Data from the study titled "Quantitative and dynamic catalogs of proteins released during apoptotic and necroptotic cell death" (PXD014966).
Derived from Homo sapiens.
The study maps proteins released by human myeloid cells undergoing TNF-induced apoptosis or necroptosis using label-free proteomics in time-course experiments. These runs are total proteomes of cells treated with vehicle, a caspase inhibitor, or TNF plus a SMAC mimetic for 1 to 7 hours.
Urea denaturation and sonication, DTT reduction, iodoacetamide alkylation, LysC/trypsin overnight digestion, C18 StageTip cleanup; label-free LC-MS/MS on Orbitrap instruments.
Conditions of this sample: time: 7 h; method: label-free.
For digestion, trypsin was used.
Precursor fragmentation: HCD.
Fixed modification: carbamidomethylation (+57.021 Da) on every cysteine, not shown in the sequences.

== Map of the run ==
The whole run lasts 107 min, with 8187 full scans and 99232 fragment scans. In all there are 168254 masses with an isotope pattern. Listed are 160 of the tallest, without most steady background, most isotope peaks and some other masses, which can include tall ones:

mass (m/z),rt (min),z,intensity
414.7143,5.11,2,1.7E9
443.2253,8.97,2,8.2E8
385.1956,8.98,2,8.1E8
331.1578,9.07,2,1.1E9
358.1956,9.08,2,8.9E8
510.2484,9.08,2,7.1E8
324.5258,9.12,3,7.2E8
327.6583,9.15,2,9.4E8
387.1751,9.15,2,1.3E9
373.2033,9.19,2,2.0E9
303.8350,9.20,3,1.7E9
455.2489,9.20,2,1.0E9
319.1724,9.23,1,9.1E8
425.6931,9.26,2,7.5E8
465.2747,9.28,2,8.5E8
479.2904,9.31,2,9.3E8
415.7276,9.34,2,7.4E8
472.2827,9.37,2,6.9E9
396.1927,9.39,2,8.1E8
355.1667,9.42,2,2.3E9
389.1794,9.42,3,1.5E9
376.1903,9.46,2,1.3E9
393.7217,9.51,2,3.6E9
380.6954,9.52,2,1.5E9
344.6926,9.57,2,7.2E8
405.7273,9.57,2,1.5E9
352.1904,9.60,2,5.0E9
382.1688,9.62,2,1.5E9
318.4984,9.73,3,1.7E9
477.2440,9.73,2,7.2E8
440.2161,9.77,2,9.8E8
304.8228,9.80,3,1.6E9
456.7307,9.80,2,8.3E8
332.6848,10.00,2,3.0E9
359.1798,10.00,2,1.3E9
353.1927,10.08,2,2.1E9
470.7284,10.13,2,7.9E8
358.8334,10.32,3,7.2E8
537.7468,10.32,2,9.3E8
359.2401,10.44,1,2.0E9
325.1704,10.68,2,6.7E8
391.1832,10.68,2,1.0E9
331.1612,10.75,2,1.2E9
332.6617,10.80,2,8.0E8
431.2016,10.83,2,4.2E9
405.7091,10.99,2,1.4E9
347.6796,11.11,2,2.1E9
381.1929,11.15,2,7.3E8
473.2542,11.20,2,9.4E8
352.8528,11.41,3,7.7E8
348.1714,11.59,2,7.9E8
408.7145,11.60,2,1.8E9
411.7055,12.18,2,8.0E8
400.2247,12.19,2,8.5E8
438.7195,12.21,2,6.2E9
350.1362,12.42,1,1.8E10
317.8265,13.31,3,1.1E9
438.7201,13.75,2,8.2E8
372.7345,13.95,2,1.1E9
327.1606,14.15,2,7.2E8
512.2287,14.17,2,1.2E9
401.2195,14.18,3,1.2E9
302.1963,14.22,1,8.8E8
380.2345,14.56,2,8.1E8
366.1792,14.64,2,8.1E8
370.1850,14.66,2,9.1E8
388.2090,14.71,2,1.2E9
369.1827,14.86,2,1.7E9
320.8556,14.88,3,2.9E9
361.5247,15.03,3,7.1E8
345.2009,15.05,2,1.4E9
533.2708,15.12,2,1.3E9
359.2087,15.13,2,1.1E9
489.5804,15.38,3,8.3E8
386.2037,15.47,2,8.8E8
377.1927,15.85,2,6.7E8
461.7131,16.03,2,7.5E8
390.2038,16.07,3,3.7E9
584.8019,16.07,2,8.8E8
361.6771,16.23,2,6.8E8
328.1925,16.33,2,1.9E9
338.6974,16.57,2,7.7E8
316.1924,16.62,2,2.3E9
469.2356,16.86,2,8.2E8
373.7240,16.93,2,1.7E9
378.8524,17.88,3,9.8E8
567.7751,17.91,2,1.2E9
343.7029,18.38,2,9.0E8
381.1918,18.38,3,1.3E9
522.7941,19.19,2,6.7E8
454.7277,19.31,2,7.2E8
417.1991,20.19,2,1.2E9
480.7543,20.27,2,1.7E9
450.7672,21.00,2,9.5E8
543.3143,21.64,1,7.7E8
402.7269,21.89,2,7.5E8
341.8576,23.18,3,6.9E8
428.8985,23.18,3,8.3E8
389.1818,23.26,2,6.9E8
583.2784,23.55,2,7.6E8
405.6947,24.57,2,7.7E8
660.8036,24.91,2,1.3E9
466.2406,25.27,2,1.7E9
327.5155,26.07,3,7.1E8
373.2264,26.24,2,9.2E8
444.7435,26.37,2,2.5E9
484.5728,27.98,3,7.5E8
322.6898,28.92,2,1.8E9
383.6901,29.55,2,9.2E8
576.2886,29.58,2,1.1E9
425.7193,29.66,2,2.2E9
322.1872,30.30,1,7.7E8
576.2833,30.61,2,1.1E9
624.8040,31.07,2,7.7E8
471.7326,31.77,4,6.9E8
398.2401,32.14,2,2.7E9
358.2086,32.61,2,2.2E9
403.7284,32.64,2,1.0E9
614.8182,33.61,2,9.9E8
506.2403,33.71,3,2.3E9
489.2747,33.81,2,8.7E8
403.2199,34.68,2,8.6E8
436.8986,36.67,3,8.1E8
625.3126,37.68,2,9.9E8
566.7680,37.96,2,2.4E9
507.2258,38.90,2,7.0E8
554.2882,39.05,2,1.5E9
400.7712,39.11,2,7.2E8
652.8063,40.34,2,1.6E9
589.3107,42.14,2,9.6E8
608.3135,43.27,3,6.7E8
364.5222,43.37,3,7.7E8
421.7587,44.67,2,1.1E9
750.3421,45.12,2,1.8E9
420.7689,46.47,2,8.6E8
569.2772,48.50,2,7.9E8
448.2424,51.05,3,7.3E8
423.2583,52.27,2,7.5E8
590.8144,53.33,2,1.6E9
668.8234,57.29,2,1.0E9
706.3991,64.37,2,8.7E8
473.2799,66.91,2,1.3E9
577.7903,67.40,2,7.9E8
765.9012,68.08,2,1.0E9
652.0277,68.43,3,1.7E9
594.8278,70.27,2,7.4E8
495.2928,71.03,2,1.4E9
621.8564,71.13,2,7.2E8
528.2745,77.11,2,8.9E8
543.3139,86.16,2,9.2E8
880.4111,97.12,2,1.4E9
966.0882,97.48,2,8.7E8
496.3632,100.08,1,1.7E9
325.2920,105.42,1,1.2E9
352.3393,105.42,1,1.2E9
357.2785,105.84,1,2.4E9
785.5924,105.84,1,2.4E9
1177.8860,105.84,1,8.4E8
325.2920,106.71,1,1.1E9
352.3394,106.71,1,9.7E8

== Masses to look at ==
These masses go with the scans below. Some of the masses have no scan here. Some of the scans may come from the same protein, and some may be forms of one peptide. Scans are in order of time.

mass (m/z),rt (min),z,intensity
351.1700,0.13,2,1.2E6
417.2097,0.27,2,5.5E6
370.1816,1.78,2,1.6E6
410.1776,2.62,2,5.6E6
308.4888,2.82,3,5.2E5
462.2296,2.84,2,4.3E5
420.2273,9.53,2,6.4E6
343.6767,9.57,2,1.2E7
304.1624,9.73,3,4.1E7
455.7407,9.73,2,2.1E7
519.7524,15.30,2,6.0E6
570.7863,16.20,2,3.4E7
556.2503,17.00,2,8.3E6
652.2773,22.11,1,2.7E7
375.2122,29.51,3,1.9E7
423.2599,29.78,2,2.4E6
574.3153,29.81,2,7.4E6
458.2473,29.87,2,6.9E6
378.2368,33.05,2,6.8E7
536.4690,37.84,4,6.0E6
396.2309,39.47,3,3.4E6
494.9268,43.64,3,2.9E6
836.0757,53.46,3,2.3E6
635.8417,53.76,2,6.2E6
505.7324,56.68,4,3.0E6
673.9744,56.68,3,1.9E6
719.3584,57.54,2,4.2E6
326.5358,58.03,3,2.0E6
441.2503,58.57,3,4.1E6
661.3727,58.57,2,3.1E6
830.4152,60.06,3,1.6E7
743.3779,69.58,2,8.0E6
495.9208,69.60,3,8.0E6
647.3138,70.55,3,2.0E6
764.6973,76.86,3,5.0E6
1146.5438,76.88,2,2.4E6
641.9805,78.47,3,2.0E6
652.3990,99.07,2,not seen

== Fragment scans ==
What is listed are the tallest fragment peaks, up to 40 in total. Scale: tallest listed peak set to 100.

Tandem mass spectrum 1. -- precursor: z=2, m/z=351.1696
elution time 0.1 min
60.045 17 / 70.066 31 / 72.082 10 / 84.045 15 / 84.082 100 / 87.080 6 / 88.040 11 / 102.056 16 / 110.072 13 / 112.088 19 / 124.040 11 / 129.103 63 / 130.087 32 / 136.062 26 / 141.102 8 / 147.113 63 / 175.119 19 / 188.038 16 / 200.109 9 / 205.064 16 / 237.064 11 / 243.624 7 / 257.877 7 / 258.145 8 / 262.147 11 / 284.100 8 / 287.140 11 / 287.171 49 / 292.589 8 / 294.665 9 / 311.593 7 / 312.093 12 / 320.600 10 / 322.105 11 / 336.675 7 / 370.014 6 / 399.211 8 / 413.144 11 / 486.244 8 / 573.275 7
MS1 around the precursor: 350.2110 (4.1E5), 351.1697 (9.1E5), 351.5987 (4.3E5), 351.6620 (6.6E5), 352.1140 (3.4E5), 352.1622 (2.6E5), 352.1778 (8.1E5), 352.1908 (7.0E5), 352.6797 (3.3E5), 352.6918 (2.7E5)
Assignment: no peptide assigned

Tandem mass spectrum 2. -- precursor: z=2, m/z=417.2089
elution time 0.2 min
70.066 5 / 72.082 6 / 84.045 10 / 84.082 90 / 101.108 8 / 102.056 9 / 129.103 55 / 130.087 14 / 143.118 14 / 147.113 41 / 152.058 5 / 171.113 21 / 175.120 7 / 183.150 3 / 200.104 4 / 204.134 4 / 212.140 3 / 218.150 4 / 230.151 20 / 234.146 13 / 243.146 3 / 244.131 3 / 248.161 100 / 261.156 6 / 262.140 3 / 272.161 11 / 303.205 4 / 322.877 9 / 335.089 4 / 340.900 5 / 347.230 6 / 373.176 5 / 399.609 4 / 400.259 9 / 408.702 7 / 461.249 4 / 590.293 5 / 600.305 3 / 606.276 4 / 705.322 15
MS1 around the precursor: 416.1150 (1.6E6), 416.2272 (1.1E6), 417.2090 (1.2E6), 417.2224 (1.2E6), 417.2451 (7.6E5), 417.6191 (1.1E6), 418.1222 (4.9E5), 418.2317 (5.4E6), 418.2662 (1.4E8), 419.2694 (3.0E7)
Assignment: KDETNAR 90%
Ions assigned:
84.045 imm. E-18
84.082 imm. K-17
101.108 a1
102.056 imm. E
175.120 y1
244.131 b2
373.176 b3
408.702 precursor-17^2+
461.249 y4
590.293 y5
705.322 y6

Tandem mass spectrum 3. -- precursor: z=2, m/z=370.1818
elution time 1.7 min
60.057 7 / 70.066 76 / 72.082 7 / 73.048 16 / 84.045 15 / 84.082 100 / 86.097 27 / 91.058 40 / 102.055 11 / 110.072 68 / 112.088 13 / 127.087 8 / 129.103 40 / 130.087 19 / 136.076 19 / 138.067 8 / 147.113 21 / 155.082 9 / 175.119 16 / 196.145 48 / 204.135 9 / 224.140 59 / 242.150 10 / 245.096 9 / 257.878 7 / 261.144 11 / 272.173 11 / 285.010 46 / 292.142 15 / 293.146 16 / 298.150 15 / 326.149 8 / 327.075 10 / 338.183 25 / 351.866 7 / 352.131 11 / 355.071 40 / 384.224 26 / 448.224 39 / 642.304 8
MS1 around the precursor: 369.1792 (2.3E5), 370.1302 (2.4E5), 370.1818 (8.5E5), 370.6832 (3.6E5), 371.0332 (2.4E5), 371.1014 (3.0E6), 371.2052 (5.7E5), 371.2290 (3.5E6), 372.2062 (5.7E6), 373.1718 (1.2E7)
Assignment: PGHPM[+15.9949]GK 99%
Ions assigned:
70.066 imm. P
84.082 imm. K-17
110.072 imm. H
127.087 a2
129.103 y1-18
130.087 y1-17
147.113 y1
155.082 b2
204.135 y2
261.144 y5-64^2+
292.142 b3
293.146 y5^2+
338.183 precursor-64^2+
384.224 y4-64
448.224 y4
642.304 y6

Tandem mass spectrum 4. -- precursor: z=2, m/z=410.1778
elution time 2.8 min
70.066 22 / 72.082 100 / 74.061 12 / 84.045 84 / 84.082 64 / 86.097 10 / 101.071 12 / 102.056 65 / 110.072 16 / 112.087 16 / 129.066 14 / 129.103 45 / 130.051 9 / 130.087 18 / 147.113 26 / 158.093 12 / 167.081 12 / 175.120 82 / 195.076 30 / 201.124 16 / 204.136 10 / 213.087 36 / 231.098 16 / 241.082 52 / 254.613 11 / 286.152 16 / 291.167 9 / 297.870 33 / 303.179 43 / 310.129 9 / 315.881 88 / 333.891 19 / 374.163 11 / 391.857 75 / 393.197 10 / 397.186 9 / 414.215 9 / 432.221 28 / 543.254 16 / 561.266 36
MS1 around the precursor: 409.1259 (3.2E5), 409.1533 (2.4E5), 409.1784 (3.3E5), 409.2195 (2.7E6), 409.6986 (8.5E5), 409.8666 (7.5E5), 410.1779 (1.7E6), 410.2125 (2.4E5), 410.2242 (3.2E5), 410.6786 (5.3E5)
Assignment: EEEEGAR 99%
Ions assigned:
84.045 imm. E-18
102.056 a1
112.087 imm. R-17
158.093 y1-17
175.120 y1
231.098 a2
241.082 b2-18
286.152 y3-17
303.179 y3
414.215 y4-18
432.221 y4
543.254 y5-18
561.266 y5

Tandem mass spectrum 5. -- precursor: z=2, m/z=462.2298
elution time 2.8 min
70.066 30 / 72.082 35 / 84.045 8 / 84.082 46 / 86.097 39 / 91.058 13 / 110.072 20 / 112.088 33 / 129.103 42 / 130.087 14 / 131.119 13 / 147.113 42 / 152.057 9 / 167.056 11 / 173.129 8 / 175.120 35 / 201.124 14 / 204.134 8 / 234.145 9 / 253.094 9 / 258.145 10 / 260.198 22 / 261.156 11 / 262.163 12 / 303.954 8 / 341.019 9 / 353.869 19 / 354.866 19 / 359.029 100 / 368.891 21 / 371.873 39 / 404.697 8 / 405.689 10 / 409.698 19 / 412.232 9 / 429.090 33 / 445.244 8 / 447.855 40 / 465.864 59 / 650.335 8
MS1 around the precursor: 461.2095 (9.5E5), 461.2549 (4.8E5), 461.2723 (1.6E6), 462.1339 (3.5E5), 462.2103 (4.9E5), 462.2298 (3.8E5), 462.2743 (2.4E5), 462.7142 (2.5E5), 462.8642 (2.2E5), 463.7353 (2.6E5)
Assignment: LCTHHQK 95%
Ions assigned:
84.045 imm. Q-17
84.082 imm. K-17
86.097 imm. L/I
110.072 imm. H
129.103 y1-18
130.087 y1-17
147.113 y1
258.145 y2-17
405.689 y6^2+
412.232 y3
650.335 y5

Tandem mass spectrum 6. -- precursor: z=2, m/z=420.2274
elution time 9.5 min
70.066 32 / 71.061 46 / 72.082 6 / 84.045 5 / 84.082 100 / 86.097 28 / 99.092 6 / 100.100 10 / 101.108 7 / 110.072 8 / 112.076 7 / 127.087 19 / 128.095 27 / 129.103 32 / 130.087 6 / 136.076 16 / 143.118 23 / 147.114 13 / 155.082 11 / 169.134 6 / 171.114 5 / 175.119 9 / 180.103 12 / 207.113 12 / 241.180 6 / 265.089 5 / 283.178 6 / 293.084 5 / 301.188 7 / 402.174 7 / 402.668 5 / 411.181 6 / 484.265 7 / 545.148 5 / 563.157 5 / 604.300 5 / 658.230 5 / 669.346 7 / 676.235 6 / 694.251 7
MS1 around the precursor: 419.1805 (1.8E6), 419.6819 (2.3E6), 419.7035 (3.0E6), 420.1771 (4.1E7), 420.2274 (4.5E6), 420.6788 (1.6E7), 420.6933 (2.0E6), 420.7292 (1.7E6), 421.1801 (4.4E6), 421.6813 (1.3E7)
Assignment: GIGQATHR 90%
Ions assigned:
84.045 imm. Q-17
86.097 imm. L/I
110.072 imm. H
143.118 a2
171.114 b2
175.119 y1
484.265 y4
669.346 y6

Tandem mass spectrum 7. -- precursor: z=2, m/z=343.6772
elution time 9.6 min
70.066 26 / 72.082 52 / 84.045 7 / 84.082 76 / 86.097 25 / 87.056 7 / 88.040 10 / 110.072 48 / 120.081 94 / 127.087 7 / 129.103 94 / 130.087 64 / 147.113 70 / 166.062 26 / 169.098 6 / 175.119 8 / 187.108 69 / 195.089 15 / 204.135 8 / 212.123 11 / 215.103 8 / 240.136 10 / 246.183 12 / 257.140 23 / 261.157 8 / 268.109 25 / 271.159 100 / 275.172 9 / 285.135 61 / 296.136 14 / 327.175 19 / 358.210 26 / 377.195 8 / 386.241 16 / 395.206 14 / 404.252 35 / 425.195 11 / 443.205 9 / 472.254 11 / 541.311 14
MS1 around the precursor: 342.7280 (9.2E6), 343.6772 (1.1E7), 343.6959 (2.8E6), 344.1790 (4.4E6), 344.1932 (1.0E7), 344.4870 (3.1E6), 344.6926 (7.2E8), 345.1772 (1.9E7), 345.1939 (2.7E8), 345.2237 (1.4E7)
Assignment: DVNPGGK 85%
Ions assigned:
70.066 imm. P
72.082 imm. V
84.082 imm. K-17
87.056 imm. N
88.040 a1
129.103 y1-18
130.087 y1-17
147.113 y1
187.108 a2
204.135 y2
215.103 b2
261.157 y3
358.210 y4
472.254 y5

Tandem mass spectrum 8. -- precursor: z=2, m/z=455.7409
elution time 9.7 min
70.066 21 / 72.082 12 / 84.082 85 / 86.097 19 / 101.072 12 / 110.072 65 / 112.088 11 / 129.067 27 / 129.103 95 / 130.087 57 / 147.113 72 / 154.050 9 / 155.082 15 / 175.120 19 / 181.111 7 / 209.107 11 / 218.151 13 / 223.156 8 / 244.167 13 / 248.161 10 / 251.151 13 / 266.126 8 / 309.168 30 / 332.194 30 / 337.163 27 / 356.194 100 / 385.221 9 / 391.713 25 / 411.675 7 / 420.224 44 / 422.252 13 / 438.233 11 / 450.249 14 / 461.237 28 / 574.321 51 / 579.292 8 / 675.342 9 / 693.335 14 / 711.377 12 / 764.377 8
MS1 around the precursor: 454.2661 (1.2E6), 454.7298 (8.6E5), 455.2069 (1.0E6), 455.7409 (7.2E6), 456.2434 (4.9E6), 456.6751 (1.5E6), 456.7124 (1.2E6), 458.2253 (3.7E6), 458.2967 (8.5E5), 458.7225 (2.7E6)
Assignment: AGAHLQ[+0.9840]GGAK 99%
Ions assigned:
84.082 imm. K-17
86.097 imm. L/I
101.072 a2
110.072 imm. H
129.067 b2
129.103 y1-18
130.087 y1-17
147.113 y1
218.151 y2
223.156 internal HL-28
251.151 internal HL
266.126 internal GAH
309.168 a4
332.194 y4
337.163 b4
356.194 y7^2+
391.713 y8^2+
420.224 y9^2+
422.252 a5
450.249 b5
461.237 y5
574.321 y6
579.292 b6
693.335 b8
711.377 y7
764.377 b9

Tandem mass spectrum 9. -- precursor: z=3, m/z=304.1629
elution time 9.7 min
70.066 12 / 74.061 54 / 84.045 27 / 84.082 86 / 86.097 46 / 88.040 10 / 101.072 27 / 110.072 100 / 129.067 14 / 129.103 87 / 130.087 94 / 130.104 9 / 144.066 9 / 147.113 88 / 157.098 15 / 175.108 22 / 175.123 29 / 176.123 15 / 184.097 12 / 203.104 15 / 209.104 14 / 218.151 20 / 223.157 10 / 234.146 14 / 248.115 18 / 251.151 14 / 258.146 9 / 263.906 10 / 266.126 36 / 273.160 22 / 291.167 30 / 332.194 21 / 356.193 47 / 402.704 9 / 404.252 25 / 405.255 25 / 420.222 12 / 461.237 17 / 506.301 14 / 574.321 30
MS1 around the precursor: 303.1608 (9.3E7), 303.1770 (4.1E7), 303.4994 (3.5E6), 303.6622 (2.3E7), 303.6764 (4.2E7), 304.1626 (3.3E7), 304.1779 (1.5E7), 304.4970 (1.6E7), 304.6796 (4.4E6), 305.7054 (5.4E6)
Same neutral mass as scan 8, at another charge and at about the same time. The peaks in common include that scan's b2, y1, y2, y4, y5, y6, y7^2+ and y9^2+.
Assignment: AGAHLQ[+0.9840]GGAK 99%
Ions assigned:
74.061 y1^2+
84.082 imm. K-17
86.097 imm. L/I
101.072 a2
110.072 imm. H
129.067 b2
129.103 y1-18
130.087 y1-17
147.113 y1
209.104 internal AH
218.151 y2
223.157 internal HL-28
251.151 internal HL
258.146 y3-17
266.126 internal GAH
332.194 y4
356.193 y7^2+
420.222 y9^2+
461.237 y5
574.321 y6

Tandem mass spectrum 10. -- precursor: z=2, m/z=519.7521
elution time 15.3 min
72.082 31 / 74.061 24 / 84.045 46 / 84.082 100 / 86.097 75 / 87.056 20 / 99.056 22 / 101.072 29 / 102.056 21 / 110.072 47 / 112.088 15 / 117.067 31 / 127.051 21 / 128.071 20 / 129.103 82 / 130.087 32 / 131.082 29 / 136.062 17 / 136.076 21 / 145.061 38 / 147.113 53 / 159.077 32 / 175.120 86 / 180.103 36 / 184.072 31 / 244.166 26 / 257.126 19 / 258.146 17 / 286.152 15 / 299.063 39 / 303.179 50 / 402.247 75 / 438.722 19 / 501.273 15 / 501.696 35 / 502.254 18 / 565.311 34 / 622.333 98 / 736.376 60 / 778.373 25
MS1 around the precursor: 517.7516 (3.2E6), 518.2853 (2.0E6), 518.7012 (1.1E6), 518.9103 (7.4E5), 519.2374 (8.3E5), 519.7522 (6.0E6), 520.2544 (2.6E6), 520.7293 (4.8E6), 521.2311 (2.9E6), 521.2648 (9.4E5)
Assignment: GSGTNGYVQR 99%
Ions assigned:
72.082 imm. V
74.061 imm. T
84.045 imm. Q-17
87.056 imm. N
101.072 imm. Q
112.088 imm. R-17
117.067 a2
127.051 b2-18
131.082 internal GT-28
136.076 imm. Y
145.061 b2
159.077 internal GT
175.120 y1
184.072 b3-18
286.152 y2-17
303.179 y2
402.247 y3
438.722 y8-18^2+
565.311 y4
622.333 y5
736.376 y6

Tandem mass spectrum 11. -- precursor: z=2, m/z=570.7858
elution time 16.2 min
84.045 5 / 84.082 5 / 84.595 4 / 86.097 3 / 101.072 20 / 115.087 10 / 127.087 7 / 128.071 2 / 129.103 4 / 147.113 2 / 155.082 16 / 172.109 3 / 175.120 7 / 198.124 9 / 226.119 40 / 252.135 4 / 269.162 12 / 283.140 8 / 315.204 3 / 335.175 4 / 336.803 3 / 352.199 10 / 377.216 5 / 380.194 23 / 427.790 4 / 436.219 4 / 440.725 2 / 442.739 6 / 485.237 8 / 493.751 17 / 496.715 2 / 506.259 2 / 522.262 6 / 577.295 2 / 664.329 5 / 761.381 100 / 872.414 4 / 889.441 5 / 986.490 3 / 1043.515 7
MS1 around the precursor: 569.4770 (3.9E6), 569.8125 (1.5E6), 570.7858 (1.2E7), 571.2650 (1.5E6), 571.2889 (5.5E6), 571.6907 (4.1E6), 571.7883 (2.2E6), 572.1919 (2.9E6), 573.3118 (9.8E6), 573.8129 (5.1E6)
Assignment: PGPQPSAETTR 99%
Ions assigned:
84.045 imm. E-18
101.072 imm. Q
127.087 a2
155.082 b2
175.120 y1
198.124 internal PQ-28
226.119 internal PQ
252.135 b3
283.140 internal GPQ
352.199 a4
377.216 y3
380.194 b4
436.219 y8-18^2+
485.237 y9-17^2+
493.751 y9^2+
506.259 y4
522.262 y10^2+
577.295 y5
664.329 y6
761.381 y7
872.414 y8-17
889.441 y8
986.490 y9
1043.515 y10

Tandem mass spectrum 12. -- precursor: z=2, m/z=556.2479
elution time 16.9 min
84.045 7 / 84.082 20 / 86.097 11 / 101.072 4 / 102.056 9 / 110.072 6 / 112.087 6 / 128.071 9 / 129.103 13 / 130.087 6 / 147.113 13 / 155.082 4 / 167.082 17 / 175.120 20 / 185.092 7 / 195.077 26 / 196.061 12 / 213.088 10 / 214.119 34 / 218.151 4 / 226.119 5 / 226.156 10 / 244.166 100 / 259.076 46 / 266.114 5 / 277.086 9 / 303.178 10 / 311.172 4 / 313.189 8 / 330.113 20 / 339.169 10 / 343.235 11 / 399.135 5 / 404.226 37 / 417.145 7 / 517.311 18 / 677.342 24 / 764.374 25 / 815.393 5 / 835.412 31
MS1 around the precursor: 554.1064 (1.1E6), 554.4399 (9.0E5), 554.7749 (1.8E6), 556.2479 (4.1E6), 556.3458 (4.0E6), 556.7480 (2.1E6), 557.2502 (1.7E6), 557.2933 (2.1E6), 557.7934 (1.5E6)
Assignment: EM[+15.9949]ASCITQR 99%
Ions assigned:
84.045 imm. E-18
86.097 imm. L/I
101.072 imm. Q
102.056 a1
112.087 imm. R-17
175.120 y1
213.088 b2-64
259.076 b2-18
277.086 b2
303.178 y2
330.113 b3-18
404.226 y3
417.145 b4-18
517.311 y4
677.342 y5
764.374 y6
835.412 y7

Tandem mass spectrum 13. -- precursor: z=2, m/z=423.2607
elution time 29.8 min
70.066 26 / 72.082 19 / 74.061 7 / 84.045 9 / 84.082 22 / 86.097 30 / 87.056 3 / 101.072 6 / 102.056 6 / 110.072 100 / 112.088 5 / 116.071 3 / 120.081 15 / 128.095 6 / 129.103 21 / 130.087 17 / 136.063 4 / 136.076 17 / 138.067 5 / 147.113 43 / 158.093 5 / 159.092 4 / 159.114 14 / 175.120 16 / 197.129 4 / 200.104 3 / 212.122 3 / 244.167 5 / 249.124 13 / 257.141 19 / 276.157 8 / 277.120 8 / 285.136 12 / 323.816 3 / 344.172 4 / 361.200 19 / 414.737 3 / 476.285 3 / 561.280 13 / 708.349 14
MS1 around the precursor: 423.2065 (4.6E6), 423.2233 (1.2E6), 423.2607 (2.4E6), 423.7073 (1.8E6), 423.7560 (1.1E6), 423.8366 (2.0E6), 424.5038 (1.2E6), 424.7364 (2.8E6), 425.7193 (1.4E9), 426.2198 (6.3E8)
Assignment: unknown

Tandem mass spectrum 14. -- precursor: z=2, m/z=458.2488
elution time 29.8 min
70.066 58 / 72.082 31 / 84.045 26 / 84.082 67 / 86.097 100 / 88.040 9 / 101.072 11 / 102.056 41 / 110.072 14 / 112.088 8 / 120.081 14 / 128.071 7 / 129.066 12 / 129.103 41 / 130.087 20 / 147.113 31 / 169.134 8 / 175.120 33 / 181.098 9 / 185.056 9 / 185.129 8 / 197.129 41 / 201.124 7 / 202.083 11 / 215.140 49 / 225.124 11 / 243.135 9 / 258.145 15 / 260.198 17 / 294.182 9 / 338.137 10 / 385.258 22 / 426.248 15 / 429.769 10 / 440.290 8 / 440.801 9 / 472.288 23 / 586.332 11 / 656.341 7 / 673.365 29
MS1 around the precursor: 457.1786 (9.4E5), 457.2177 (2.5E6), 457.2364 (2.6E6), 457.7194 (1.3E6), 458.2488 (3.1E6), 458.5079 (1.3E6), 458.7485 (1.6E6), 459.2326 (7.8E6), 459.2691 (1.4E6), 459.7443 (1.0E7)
Assignment: ELSNSPLR 99%
Ions assigned:
70.066 imm. P
84.045 imm. E-18
86.097 imm. L/I
102.056 a1
112.088 imm. R-17
175.120 y1
201.124 internal LS
202.083 internal SN
215.140 a2
225.124 b2-18
243.135 b2
385.258 y3
472.288 y4
586.332 y5
656.341 y6-17
673.365 y6

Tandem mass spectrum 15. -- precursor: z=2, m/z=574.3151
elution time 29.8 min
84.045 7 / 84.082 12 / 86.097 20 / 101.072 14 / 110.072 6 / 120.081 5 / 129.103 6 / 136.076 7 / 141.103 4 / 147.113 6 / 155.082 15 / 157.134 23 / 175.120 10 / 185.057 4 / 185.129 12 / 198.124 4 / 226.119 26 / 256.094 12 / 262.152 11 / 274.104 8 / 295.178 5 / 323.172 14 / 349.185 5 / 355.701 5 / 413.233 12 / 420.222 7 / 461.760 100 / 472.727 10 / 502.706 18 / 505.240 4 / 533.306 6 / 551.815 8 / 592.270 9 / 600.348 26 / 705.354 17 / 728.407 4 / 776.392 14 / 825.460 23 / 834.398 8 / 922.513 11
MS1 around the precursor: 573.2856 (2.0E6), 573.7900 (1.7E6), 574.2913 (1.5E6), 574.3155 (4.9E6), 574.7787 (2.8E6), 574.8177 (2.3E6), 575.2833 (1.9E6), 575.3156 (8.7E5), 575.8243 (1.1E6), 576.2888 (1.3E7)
Assignment: PGAPPQPAVSAR 99%
Ions assigned:
84.045 imm. Q-17
101.072 imm. Q
155.082 b2
175.120 y1
198.124 a3
226.119 b3
295.178 a4
323.172 b4
355.701 y7-18^2+
413.233 y8^2+
420.222 b5
461.760 y9^2+
600.348 y6
728.407 y7
825.460 y8
922.513 y9

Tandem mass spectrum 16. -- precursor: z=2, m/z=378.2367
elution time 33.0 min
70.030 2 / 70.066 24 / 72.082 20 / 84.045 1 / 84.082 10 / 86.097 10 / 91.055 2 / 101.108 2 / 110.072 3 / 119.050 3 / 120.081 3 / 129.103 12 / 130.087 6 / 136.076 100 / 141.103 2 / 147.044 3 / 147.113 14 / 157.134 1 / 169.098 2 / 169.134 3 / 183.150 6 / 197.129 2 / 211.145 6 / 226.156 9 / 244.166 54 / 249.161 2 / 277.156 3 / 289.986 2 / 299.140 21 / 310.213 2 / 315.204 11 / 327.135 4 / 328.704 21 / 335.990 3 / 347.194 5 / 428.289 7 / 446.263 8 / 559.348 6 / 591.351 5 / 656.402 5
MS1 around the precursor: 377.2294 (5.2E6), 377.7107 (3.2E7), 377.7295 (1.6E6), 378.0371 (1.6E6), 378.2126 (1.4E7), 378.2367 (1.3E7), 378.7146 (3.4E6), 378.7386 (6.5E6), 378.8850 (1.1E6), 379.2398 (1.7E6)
Assignment: VPLVAEK 80%
Ions assigned:
70.066 imm. P
72.082 imm. V
84.045 imm. E-18
84.082 imm. K-17
86.097 imm. L/I
101.108 imm. K
129.103 y1-18
130.087 y1-17
147.113 y1
169.134 a2
197.129 b2
310.213 b3
328.704 y6^2+
347.194 y3
446.263 y4
559.348 y5
591.351 b6-18
656.402 y6

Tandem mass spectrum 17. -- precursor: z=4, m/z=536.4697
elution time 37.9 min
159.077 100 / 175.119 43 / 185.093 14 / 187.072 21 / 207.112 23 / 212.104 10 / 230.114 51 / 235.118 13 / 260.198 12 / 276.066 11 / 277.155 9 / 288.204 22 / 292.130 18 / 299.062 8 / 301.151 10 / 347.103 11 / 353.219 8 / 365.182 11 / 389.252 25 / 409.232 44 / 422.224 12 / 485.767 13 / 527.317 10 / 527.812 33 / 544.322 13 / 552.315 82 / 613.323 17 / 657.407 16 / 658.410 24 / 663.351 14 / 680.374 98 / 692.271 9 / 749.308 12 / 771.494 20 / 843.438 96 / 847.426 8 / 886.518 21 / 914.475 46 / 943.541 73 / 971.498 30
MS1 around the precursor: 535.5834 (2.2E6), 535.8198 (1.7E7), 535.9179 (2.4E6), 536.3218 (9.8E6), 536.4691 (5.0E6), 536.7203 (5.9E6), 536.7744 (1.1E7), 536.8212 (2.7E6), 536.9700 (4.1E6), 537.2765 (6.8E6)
Assignment: GEACDIPHCTDNCGFPHR 90%
Ions assigned:
159.077 a2
175.119 y1
187.072 b2
230.114 a3
347.103 internal ACD
409.232 y3
613.323 y5
692.271 y11-17^2+
749.308 y12^2+
Likely also present: TGAYQYTIR (2+), giving y2 288.204, y3 389.252, y4 552.315, y5 680.374, y6 843.438, y7 914.475, y8 971.498

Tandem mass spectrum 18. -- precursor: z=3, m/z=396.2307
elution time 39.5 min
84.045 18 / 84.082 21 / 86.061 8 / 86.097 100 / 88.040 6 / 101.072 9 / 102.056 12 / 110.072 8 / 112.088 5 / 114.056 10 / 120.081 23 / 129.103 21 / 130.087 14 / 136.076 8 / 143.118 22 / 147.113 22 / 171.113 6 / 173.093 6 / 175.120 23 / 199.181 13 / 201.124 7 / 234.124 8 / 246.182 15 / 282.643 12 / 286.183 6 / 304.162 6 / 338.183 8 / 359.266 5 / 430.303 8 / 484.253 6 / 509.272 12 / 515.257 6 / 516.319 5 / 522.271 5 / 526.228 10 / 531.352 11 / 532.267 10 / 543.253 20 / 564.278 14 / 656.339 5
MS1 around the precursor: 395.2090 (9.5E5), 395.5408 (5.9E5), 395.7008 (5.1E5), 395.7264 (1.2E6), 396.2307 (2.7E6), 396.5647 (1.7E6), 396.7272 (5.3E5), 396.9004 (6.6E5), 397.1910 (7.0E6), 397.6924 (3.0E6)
Assignment: QREEITAIVK 99%
Ions assigned:
84.045 imm. E-18
84.082 imm. K-17
86.097 imm. L/I
101.072 a1
102.056 imm. E
112.088 imm. R-17
129.103 y1-18
130.087 y1-17
147.113 y1
173.093 internal TA
246.182 y2
359.266 y3
430.303 y4
515.257 a4
526.228 b4-17
531.352 y5
543.253 b4
656.339 b5

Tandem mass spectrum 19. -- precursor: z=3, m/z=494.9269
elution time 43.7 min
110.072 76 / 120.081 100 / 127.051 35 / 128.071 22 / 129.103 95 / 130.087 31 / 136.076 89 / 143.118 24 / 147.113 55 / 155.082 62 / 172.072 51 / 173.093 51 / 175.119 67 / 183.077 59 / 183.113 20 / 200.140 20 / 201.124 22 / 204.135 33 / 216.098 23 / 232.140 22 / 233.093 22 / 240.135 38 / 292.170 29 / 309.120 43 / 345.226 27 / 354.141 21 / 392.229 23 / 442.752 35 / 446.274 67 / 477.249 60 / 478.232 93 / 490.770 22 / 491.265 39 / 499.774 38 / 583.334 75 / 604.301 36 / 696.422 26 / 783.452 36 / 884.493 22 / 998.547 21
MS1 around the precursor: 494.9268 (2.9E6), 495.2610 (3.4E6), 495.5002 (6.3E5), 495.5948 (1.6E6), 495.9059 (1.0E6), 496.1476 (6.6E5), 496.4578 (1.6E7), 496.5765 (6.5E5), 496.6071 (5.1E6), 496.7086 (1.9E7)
Assignment: EAGNINTSLHTLGR 99%
Ions assigned:
110.072 imm. H
172.072 internal GN
173.093 a2
175.119 y1
183.077 b2-18
183.113 internal SL-18
201.124 internal SL
216.098 internal NT
232.140 y2
292.170 y5^2+
345.226 y3
354.141 b4-18
392.229 y7^2+
442.752 y8^2+
446.274 y4
490.770 y9-18^2+
491.265 y9-17^2+
499.774 y9^2+
583.334 y5
696.422 y6
783.452 y7
884.493 y8
998.547 y9

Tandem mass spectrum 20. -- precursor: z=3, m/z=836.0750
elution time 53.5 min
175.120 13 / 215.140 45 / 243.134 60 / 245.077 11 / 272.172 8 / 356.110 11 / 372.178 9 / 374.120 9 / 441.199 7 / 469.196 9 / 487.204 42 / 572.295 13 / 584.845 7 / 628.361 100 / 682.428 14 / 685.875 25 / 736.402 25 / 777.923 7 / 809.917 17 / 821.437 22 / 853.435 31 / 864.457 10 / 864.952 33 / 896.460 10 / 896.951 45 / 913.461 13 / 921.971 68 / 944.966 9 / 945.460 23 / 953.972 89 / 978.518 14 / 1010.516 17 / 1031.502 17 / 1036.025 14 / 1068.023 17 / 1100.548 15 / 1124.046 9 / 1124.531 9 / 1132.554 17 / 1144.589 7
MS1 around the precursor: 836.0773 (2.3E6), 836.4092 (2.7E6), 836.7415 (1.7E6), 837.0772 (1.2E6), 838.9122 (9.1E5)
Assignment: LEEDINSSM[+15.9949]TN[+0.9840]STAASRPPVTLR 99%
Ions assigned:
175.120 y1
215.140 a2
243.134 b2
245.077 internal ED
356.110 internal EED-18
372.178 b3
374.120 internal EED
469.196 b4-18
487.204 b4
584.845 y11^2+
628.361 y12^2+
682.428 y6
685.875 y13^2+
736.402 y14^2+
777.923 y15-64^2+
809.917 y15^2+
821.437 y16-64^2+
853.435 y16^2+
864.952 y17-64^2+
896.951 y17^2+
921.971 y18-64^2+
944.966 y18-18^2+
945.460 y18-17^2+
953.972 y18^2+
978.518 y19-64^2+
1010.516 y19^2+
1036.025 y20-64^2+
1068.023 y20^2+
1100.548 y21-64^2+
1124.046 y21-17^2+
1132.554 y21^2+

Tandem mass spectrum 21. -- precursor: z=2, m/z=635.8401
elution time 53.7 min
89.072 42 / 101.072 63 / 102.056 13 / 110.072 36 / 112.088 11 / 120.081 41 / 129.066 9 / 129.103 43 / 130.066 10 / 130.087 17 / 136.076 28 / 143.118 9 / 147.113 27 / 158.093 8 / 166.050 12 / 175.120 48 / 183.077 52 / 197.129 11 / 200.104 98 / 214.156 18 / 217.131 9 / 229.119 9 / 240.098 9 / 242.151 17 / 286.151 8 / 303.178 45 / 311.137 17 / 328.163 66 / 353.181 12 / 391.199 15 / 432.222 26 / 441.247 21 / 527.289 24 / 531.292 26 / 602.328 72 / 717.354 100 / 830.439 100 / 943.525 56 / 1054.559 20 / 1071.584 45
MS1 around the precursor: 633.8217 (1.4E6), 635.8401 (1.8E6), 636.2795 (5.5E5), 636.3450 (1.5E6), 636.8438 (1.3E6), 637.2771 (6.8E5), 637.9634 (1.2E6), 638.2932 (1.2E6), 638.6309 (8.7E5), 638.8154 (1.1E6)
Assignment: AQQLLDAVEQR 99%
Ions assigned:
101.072 imm. Q
102.056 imm. E
112.088 imm. R-17
158.093 y1-17
175.120 y1
183.077 b2-17
200.104 b2
214.156 internal QL-28
229.119 internal LD
242.151 internal QL
286.151 y2-17
303.178 y2
311.137 b3-17
328.163 b3
432.222 y3
441.247 b4
527.289 y9-18^2+
531.292 y4
602.328 y5
717.354 y6
830.439 y7
943.525 y8
1054.559 y9-17
1071.584 y9

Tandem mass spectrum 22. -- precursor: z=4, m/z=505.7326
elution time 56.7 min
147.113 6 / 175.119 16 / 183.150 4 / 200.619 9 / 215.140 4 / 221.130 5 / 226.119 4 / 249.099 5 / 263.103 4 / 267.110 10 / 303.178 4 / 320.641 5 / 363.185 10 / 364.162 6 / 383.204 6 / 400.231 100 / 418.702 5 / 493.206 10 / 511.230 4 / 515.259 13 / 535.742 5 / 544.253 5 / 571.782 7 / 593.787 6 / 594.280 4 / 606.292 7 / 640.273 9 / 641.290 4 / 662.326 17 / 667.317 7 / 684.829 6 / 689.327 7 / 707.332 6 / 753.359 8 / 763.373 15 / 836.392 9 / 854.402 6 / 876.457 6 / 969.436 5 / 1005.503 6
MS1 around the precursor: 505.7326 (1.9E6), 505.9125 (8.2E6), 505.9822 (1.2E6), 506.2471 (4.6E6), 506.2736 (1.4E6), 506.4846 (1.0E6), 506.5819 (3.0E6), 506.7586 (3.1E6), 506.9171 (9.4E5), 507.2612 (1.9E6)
Assignment: AAFGISDSYVDGSSFDPQR via the M+1 peak 90%
Ions assigned:
175.119 y1
200.619 y3^2+
226.119 internal PQ
263.103 internal FD
303.178 y2
383.204 y3-17
400.231 y3
418.702 y7^2+
515.259 y4
836.392 y7

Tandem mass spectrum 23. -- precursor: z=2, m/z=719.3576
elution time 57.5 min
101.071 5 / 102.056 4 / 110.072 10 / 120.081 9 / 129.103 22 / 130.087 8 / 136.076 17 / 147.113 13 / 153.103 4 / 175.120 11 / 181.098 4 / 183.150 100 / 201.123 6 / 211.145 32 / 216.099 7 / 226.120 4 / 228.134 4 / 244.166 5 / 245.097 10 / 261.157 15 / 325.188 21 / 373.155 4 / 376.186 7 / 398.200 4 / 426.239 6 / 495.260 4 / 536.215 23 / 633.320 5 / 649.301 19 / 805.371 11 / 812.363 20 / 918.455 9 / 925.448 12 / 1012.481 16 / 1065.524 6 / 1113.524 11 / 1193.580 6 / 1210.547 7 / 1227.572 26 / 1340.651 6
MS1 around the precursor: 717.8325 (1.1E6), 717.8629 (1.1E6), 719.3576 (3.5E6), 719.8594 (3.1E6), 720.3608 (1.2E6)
Assignment: PINTSLYLCDNK 99%
Ions assigned:
129.103 y1-18
130.087 y1-17
136.076 imm. Y
147.113 y1
183.150 a2
201.123 internal SL
211.145 b2
216.099 internal NT
228.134 internal IN
261.157 y2
325.188 b3
376.186 y3
426.239 b4
495.260 b5-18
536.215 y4
649.301 y5
812.363 y6
925.448 y7
1012.481 y8
1113.524 y9
1210.547 y10-17
1227.572 y10
1340.651 y11

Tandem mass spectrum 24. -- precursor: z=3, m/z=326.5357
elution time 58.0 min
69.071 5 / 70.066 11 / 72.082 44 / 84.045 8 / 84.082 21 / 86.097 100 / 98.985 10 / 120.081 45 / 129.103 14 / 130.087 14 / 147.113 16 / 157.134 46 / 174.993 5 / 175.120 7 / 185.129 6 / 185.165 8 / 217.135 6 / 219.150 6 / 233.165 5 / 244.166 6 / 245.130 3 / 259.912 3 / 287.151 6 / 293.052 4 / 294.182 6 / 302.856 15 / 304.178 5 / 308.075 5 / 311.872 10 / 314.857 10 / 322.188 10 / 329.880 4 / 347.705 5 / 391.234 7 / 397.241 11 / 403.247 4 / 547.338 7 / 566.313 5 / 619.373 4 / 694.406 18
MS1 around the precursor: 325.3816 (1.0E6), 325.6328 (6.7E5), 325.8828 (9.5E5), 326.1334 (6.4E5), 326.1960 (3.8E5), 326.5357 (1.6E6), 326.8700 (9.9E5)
Assignment: AIVFRPFK 99%
Ions assigned:
70.066 imm. P
72.082 imm. V
84.082 imm. K-17
86.097 imm. L/I
120.081 imm. F
129.103 y1-18
130.087 y1-17
147.113 y1
157.134 a2
185.129 b2
217.135 internal PF-28
245.130 internal PF
294.182 y2
302.856 y7^3+
304.178 internal FR
347.705 y5^2+
391.234 y3
397.241 y6^2+
403.247 internal VFR
547.338 y4
694.406 y5

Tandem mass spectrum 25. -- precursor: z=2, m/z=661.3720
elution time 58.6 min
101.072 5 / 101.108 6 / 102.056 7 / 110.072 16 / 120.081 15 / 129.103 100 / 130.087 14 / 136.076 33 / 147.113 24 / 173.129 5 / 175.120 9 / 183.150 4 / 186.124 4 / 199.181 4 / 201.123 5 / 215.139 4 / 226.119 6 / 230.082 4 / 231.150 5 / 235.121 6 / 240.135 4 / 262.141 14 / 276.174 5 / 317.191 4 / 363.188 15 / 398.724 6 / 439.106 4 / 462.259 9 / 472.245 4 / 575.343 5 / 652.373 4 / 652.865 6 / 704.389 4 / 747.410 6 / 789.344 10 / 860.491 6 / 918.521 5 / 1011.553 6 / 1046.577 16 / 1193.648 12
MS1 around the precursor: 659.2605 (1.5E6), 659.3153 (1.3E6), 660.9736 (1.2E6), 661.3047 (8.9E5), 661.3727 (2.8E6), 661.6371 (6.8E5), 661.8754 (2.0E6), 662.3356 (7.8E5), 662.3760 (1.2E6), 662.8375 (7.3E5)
Assignment: KFGATLEIVTDK 99%
Ions assigned:
101.108 a1
102.056 imm. E
120.081 imm. F
129.103 y1-18
130.087 y1-17
147.113 y1
262.141 y2
276.174 b2
363.188 y3
462.259 y4
575.343 y5
652.373 precursor-18^2+
652.865 precursor-17^2+
704.389 y6
747.410 b7
860.491 b8
918.521 y8
1046.577 y10
1193.648 y11

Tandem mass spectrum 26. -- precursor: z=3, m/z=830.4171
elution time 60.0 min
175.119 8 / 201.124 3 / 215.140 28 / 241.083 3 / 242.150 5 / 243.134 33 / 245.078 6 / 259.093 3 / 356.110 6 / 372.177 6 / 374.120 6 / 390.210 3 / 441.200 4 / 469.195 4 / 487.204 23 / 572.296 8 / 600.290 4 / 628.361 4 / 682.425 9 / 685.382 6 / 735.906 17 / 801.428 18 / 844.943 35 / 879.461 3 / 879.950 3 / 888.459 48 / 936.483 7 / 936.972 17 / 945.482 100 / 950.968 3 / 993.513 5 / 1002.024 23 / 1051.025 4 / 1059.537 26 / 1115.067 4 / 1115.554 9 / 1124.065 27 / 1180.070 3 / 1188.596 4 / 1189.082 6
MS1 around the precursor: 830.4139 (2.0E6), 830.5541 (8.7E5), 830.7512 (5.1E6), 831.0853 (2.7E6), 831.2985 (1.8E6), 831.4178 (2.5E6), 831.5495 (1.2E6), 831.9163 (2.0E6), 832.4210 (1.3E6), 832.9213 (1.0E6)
Relative to scan 20, this peptide measures about 16.97 Da lighter. The peaks in common include that scan's b2, b3, b4, y1, y6 and y12^2+. Shifted by that mass, divided by the ion's charge: that scan's y15^2+ to 801.428, y16^2+ to 844.943, y17^2+ to 888.459, y18^2+ to 945.482, y19^2+ to 1002.024.
Assignment: LEEDINSSMTNSTAASRPPVTLR 99%
Ions assigned:
175.119 y1
201.124 internal VT
215.140 a2
241.083 internal EE-18
243.134 b2
245.078 internal ED
259.093 internal EE
356.110 internal EED-18
372.177 b3
374.120 internal EED
469.195 b4-18
487.204 b4
572.296 a5
600.290 b5
628.361 y12^2+
682.425 y6
685.382 y13^2+
735.906 y14^2+
801.428 y15^2+
844.943 y16^2+
879.461 y17-18^2+
879.950 y17-17^2+
888.459 y17^2+
936.483 y18-18^2+
936.972 y18-17^2+
945.482 y18^2+
993.513 y19-17^2+
1002.024 y19^2+
1051.025 y20-17^2+
1059.537 y20^2+
1115.554 y21-17^2+
1124.065 y21^2+
1180.070 y22-17^2+

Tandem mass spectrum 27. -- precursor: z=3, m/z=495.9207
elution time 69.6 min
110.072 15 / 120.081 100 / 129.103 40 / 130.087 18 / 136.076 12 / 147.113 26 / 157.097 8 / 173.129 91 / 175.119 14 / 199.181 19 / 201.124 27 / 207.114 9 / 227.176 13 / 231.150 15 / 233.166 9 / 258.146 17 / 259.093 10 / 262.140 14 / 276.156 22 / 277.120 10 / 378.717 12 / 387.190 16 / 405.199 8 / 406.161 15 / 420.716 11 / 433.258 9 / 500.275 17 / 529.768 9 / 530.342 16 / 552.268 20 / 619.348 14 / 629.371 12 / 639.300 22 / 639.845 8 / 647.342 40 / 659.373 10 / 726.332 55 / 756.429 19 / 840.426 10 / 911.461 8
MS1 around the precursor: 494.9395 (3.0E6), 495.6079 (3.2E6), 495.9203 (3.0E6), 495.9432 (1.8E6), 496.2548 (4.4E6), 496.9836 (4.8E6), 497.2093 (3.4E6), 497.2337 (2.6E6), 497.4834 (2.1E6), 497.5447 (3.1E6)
Assignment: KIEEFLSSFEEK 99%
Ions assigned:
120.081 imm. F
129.103 y1-18
130.087 y1-17
147.113 y1
173.129 internal LS-28
201.124 internal LS
258.146 y2-18
259.093 internal EE
276.156 y2
277.120 internal EF
387.190 y3-18
405.199 y3
406.161 internal EEF
500.275 b4
552.268 y4
619.348 a5
639.300 y5
647.342 b5
726.332 y6

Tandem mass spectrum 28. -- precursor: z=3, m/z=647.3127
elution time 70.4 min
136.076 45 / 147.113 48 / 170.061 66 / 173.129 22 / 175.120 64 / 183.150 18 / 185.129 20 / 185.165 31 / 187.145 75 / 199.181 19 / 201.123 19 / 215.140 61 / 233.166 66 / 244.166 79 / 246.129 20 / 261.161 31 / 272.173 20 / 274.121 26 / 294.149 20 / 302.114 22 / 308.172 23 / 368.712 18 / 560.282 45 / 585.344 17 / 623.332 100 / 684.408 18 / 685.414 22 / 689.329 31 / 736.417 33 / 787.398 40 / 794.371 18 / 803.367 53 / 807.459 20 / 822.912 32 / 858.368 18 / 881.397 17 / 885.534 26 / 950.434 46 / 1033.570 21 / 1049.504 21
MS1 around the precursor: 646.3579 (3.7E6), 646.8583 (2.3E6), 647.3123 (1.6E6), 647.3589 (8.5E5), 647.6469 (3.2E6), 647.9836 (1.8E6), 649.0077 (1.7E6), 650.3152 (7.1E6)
Assignment: HGIPFALATSSGSASFDM[+15.9949]K 90%
Ions assigned:
147.113 y1
294.149 y2
308.172 b3
368.712 b7^2+
623.332 b6
736.417 b7
794.371 y8-64
807.459 b8
858.368 y8
881.397 y9-64

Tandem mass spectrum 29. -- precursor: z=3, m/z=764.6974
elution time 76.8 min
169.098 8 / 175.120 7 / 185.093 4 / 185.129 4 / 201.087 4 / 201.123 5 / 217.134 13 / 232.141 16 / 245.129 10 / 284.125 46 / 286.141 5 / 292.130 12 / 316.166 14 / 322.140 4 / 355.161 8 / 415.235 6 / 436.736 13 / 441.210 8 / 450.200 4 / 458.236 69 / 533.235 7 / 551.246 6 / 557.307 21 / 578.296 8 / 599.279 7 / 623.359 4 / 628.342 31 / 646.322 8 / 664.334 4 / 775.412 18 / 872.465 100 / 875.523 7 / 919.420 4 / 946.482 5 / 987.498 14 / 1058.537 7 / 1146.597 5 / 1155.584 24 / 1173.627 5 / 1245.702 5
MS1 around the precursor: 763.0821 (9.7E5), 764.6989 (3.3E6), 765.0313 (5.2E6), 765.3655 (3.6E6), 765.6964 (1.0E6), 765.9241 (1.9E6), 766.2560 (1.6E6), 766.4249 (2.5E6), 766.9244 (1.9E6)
Assignment: SAYQTIDSAEAPADPFAVPEGR 99%
Ions assigned:
169.098 internal AP
175.120 y1
201.087 internal AE
217.134 internal PF-28
232.141 y2
245.129 internal PF
284.125 internal PAD
292.130 internal YQ
316.166 internal PFA
322.140 b3
355.161 internal APAD
415.235 internal PFAV
436.736 y8^2+
441.210 y4-17
450.200 b4
458.236 y4
533.235 b5-18
551.246 b5
557.307 y5
578.296 y11^2+
628.342 y6
646.322 b6-18
664.334 b6
775.412 y7
872.465 y8
919.420 b9-18
987.498 y9
1058.537 y10
1155.584 y11

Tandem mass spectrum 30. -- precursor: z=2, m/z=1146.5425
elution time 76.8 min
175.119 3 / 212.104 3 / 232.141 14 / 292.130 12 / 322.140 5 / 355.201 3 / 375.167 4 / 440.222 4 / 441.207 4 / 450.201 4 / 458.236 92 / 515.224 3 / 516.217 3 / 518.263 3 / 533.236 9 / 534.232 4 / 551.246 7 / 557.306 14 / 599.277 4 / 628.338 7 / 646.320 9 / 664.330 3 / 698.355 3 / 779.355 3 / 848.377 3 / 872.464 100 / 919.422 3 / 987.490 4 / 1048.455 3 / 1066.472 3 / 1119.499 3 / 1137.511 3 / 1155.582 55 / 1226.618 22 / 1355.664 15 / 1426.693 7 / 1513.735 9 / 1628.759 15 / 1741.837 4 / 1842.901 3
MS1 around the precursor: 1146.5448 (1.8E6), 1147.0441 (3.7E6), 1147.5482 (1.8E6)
The same neutral mass as scan 29, in a different charge state and at about the same time. Recurring here: scan 29's y1, y2, y4, y5, y6, y8, y9 and y11.
Assignment: SAYQTIDSAEAPADPFAVPEGR 99%
Ions assigned:
175.119 y1
232.141 y2
292.130 internal YQ
322.140 b3
440.222 y4-18
441.207 y4-17
450.201 b4
458.236 y4
533.236 b5-18
551.246 b5
557.306 y5
628.338 y6
646.320 b6-18
664.330 b6
779.355 b7
848.377 b8-18
872.464 y8
919.422 b9-18
987.490 y9
1048.455 b10-18
1066.472 b10
1119.499 b11-18
1137.511 b11
1155.582 y11
1226.618 y12
1355.664 y13
1426.693 y14
1513.735 y15
1628.759 y16
1741.837 y17
1842.901 y18

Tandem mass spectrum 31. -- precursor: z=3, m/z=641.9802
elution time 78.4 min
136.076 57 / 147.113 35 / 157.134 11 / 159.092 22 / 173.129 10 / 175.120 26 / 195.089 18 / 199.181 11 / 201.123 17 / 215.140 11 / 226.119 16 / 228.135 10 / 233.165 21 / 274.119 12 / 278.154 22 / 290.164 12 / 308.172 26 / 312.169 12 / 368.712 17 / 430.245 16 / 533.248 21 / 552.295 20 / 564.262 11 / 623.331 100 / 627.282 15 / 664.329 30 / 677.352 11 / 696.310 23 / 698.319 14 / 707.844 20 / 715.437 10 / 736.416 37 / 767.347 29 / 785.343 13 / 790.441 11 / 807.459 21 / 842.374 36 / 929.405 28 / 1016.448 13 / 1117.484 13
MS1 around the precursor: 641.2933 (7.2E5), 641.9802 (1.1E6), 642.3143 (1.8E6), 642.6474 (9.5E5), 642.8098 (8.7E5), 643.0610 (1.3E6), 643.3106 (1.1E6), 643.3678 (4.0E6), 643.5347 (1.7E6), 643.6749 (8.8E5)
Compared with scan 28, the neutral mass is about 16.00 Da lighter. The peaks in common include scan 28's b3, b6, b7, b7^2+, b8 and y1. Shifted by that mass: that scan's y2 to 278.154, y8 to 842.374.
Assignment: HGIPFALATSSGSASFDMK 99%
Ions assigned:
147.113 y1
195.089 b2
278.154 y2
290.164 b3-18
308.172 b3
312.169 b6^2+
368.712 b7^2+
552.295 b5
623.331 b6
627.282 y5
698.319 y6
736.416 b7
767.347 y7-18
807.459 b8
842.374 y8
929.405 y9
1117.484 y11

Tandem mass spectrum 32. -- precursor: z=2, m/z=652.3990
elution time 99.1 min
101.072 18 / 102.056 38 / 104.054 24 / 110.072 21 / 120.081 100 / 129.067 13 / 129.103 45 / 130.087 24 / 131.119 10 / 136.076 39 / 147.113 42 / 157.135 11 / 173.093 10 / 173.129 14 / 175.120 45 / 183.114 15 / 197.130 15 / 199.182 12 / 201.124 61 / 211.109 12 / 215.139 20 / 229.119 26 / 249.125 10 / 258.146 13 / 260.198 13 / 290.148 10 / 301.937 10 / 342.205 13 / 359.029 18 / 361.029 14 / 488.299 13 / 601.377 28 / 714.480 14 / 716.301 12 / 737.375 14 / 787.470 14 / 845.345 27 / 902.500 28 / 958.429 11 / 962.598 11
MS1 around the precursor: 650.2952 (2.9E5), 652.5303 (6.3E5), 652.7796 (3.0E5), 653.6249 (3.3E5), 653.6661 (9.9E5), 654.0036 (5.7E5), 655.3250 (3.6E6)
Assignment: EVLTFILDLIK 99%
Ions assigned:
102.056 a1
120.081 imm. F
129.103 y1-18
130.087 y1-17
147.113 y1
197.130 internal LT-18
201.124 a2
211.109 b2-18
215.139 internal LT
229.119 b2
249.125 internal TF
260.198 y2
342.205 b3
714.480 y6
962.598 y8

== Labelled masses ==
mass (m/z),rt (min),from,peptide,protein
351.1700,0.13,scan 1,not assigned,-
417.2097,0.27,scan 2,KDETNAR,TCEA1
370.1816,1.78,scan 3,PGHPM[+15.9949]GK,NRDC
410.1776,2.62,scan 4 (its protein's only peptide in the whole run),EEEEGAR,CACNA1F (rests on one peptide)
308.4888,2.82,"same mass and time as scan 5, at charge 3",LCTHHQK,LCOR
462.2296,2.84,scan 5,LCTHHQK,LCOR
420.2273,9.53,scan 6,GIGQATHR,KIF20A
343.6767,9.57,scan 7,DVNPGGK,SRRM2
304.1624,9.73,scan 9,AGAHLQ[+0.9840]GGAK,GAPDH
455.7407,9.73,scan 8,AGAHLQ[+0.9840]GGAK,GAPDH
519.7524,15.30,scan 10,GSGTNGYVQR,SRRM2
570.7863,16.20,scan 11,PGPQPSAETTR,ARRB2
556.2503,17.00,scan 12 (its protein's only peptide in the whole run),EM[+15.9949]ASCITQR,TSR2 (rests on one peptide)
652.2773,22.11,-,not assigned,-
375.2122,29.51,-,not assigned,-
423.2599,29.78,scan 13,not assigned,-
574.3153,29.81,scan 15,PGAPPQPAVSAR,C1orf122
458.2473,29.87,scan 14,ELSNSPLR,SRRM2
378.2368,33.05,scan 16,VPLVAEK (uncertain),-
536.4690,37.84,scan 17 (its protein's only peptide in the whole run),GEACDIPHCTDNCGFPHR,ATRN (rests on one peptide)
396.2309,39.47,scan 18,QREEITAIVK,ARAP1
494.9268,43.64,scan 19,EAGNINTSLHTLGR,KIF20A
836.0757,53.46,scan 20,LEEDINSSM[+15.9949]TN[+0.9840]STAASRPPVTLR,PCBP1
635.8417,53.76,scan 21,AQQLLDAVEQR,C1orf122
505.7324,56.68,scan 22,AAFGISDSYVDGSSFDPQR via the M+1 peak,SRRM2
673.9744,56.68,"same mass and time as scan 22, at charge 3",AAFGISDSYVDGSSFDPQR via the M+1 peak,SRRM2
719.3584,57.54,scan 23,PINTSLYLCDNK,ETF1
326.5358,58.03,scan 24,AIVFRPFK,POLR2G
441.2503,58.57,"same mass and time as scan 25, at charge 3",KFGATLEIVTDK,ETF1
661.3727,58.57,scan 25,KFGATLEIVTDK,ETF1
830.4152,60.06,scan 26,LEEDINSSMTNSTAASRPPVTLR,PCBP1
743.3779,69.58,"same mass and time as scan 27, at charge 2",KIEEFLSSFEEK,NRDC
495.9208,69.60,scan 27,KIEEFLSSFEEK,NRDC
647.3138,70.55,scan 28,HGIPFALATSSGSASFDM[+15.9949]K,PUDP
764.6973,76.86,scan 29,SAYQTIDSAEAPADPFAVPEGR,AGTRAP
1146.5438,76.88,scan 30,SAYQTIDSAEAPADPFAVPEGR,AGTRAP
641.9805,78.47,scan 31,HGIPFALATSSGSASFDMK,PUDP
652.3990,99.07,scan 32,EVLTFILDLIK,TAF2

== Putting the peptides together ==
- Scans 3 and 27: 2 peptides of Nardilysin (NRDC, O43847). These scans cover residues 336-342 and 994-1005 of its 1151 residues.
- Scans 6 and 19: 2 peptides of Kinesin-like protein KIF20A (KIF20A, O95235). These scans cover residues 113-120 and 426-439 of its 890 residues.
- Scans 7, 10, 14 and 22: 4 peptides of Serine/arginine repetitive matrix protein 2 (SRRM2, Q9UQ35). These scans cover residues 12-21, 102-108, 137-155 and 1316-1323 of its 2752 residues.
- Scans 15 and 21: 2 peptides of Uncharacterized protein C1orf122 (C1orf122, Q6ZSJ8). These scans cover residues 40-50 and 85-96 of its 110 residues.
- Scans 23 and 25: 2 peptides of Eukaryotic peptide chain release factor subunit 1 (ETF1, P62495). These scans cover residues 119-130 and 384-395 of its 437 residues.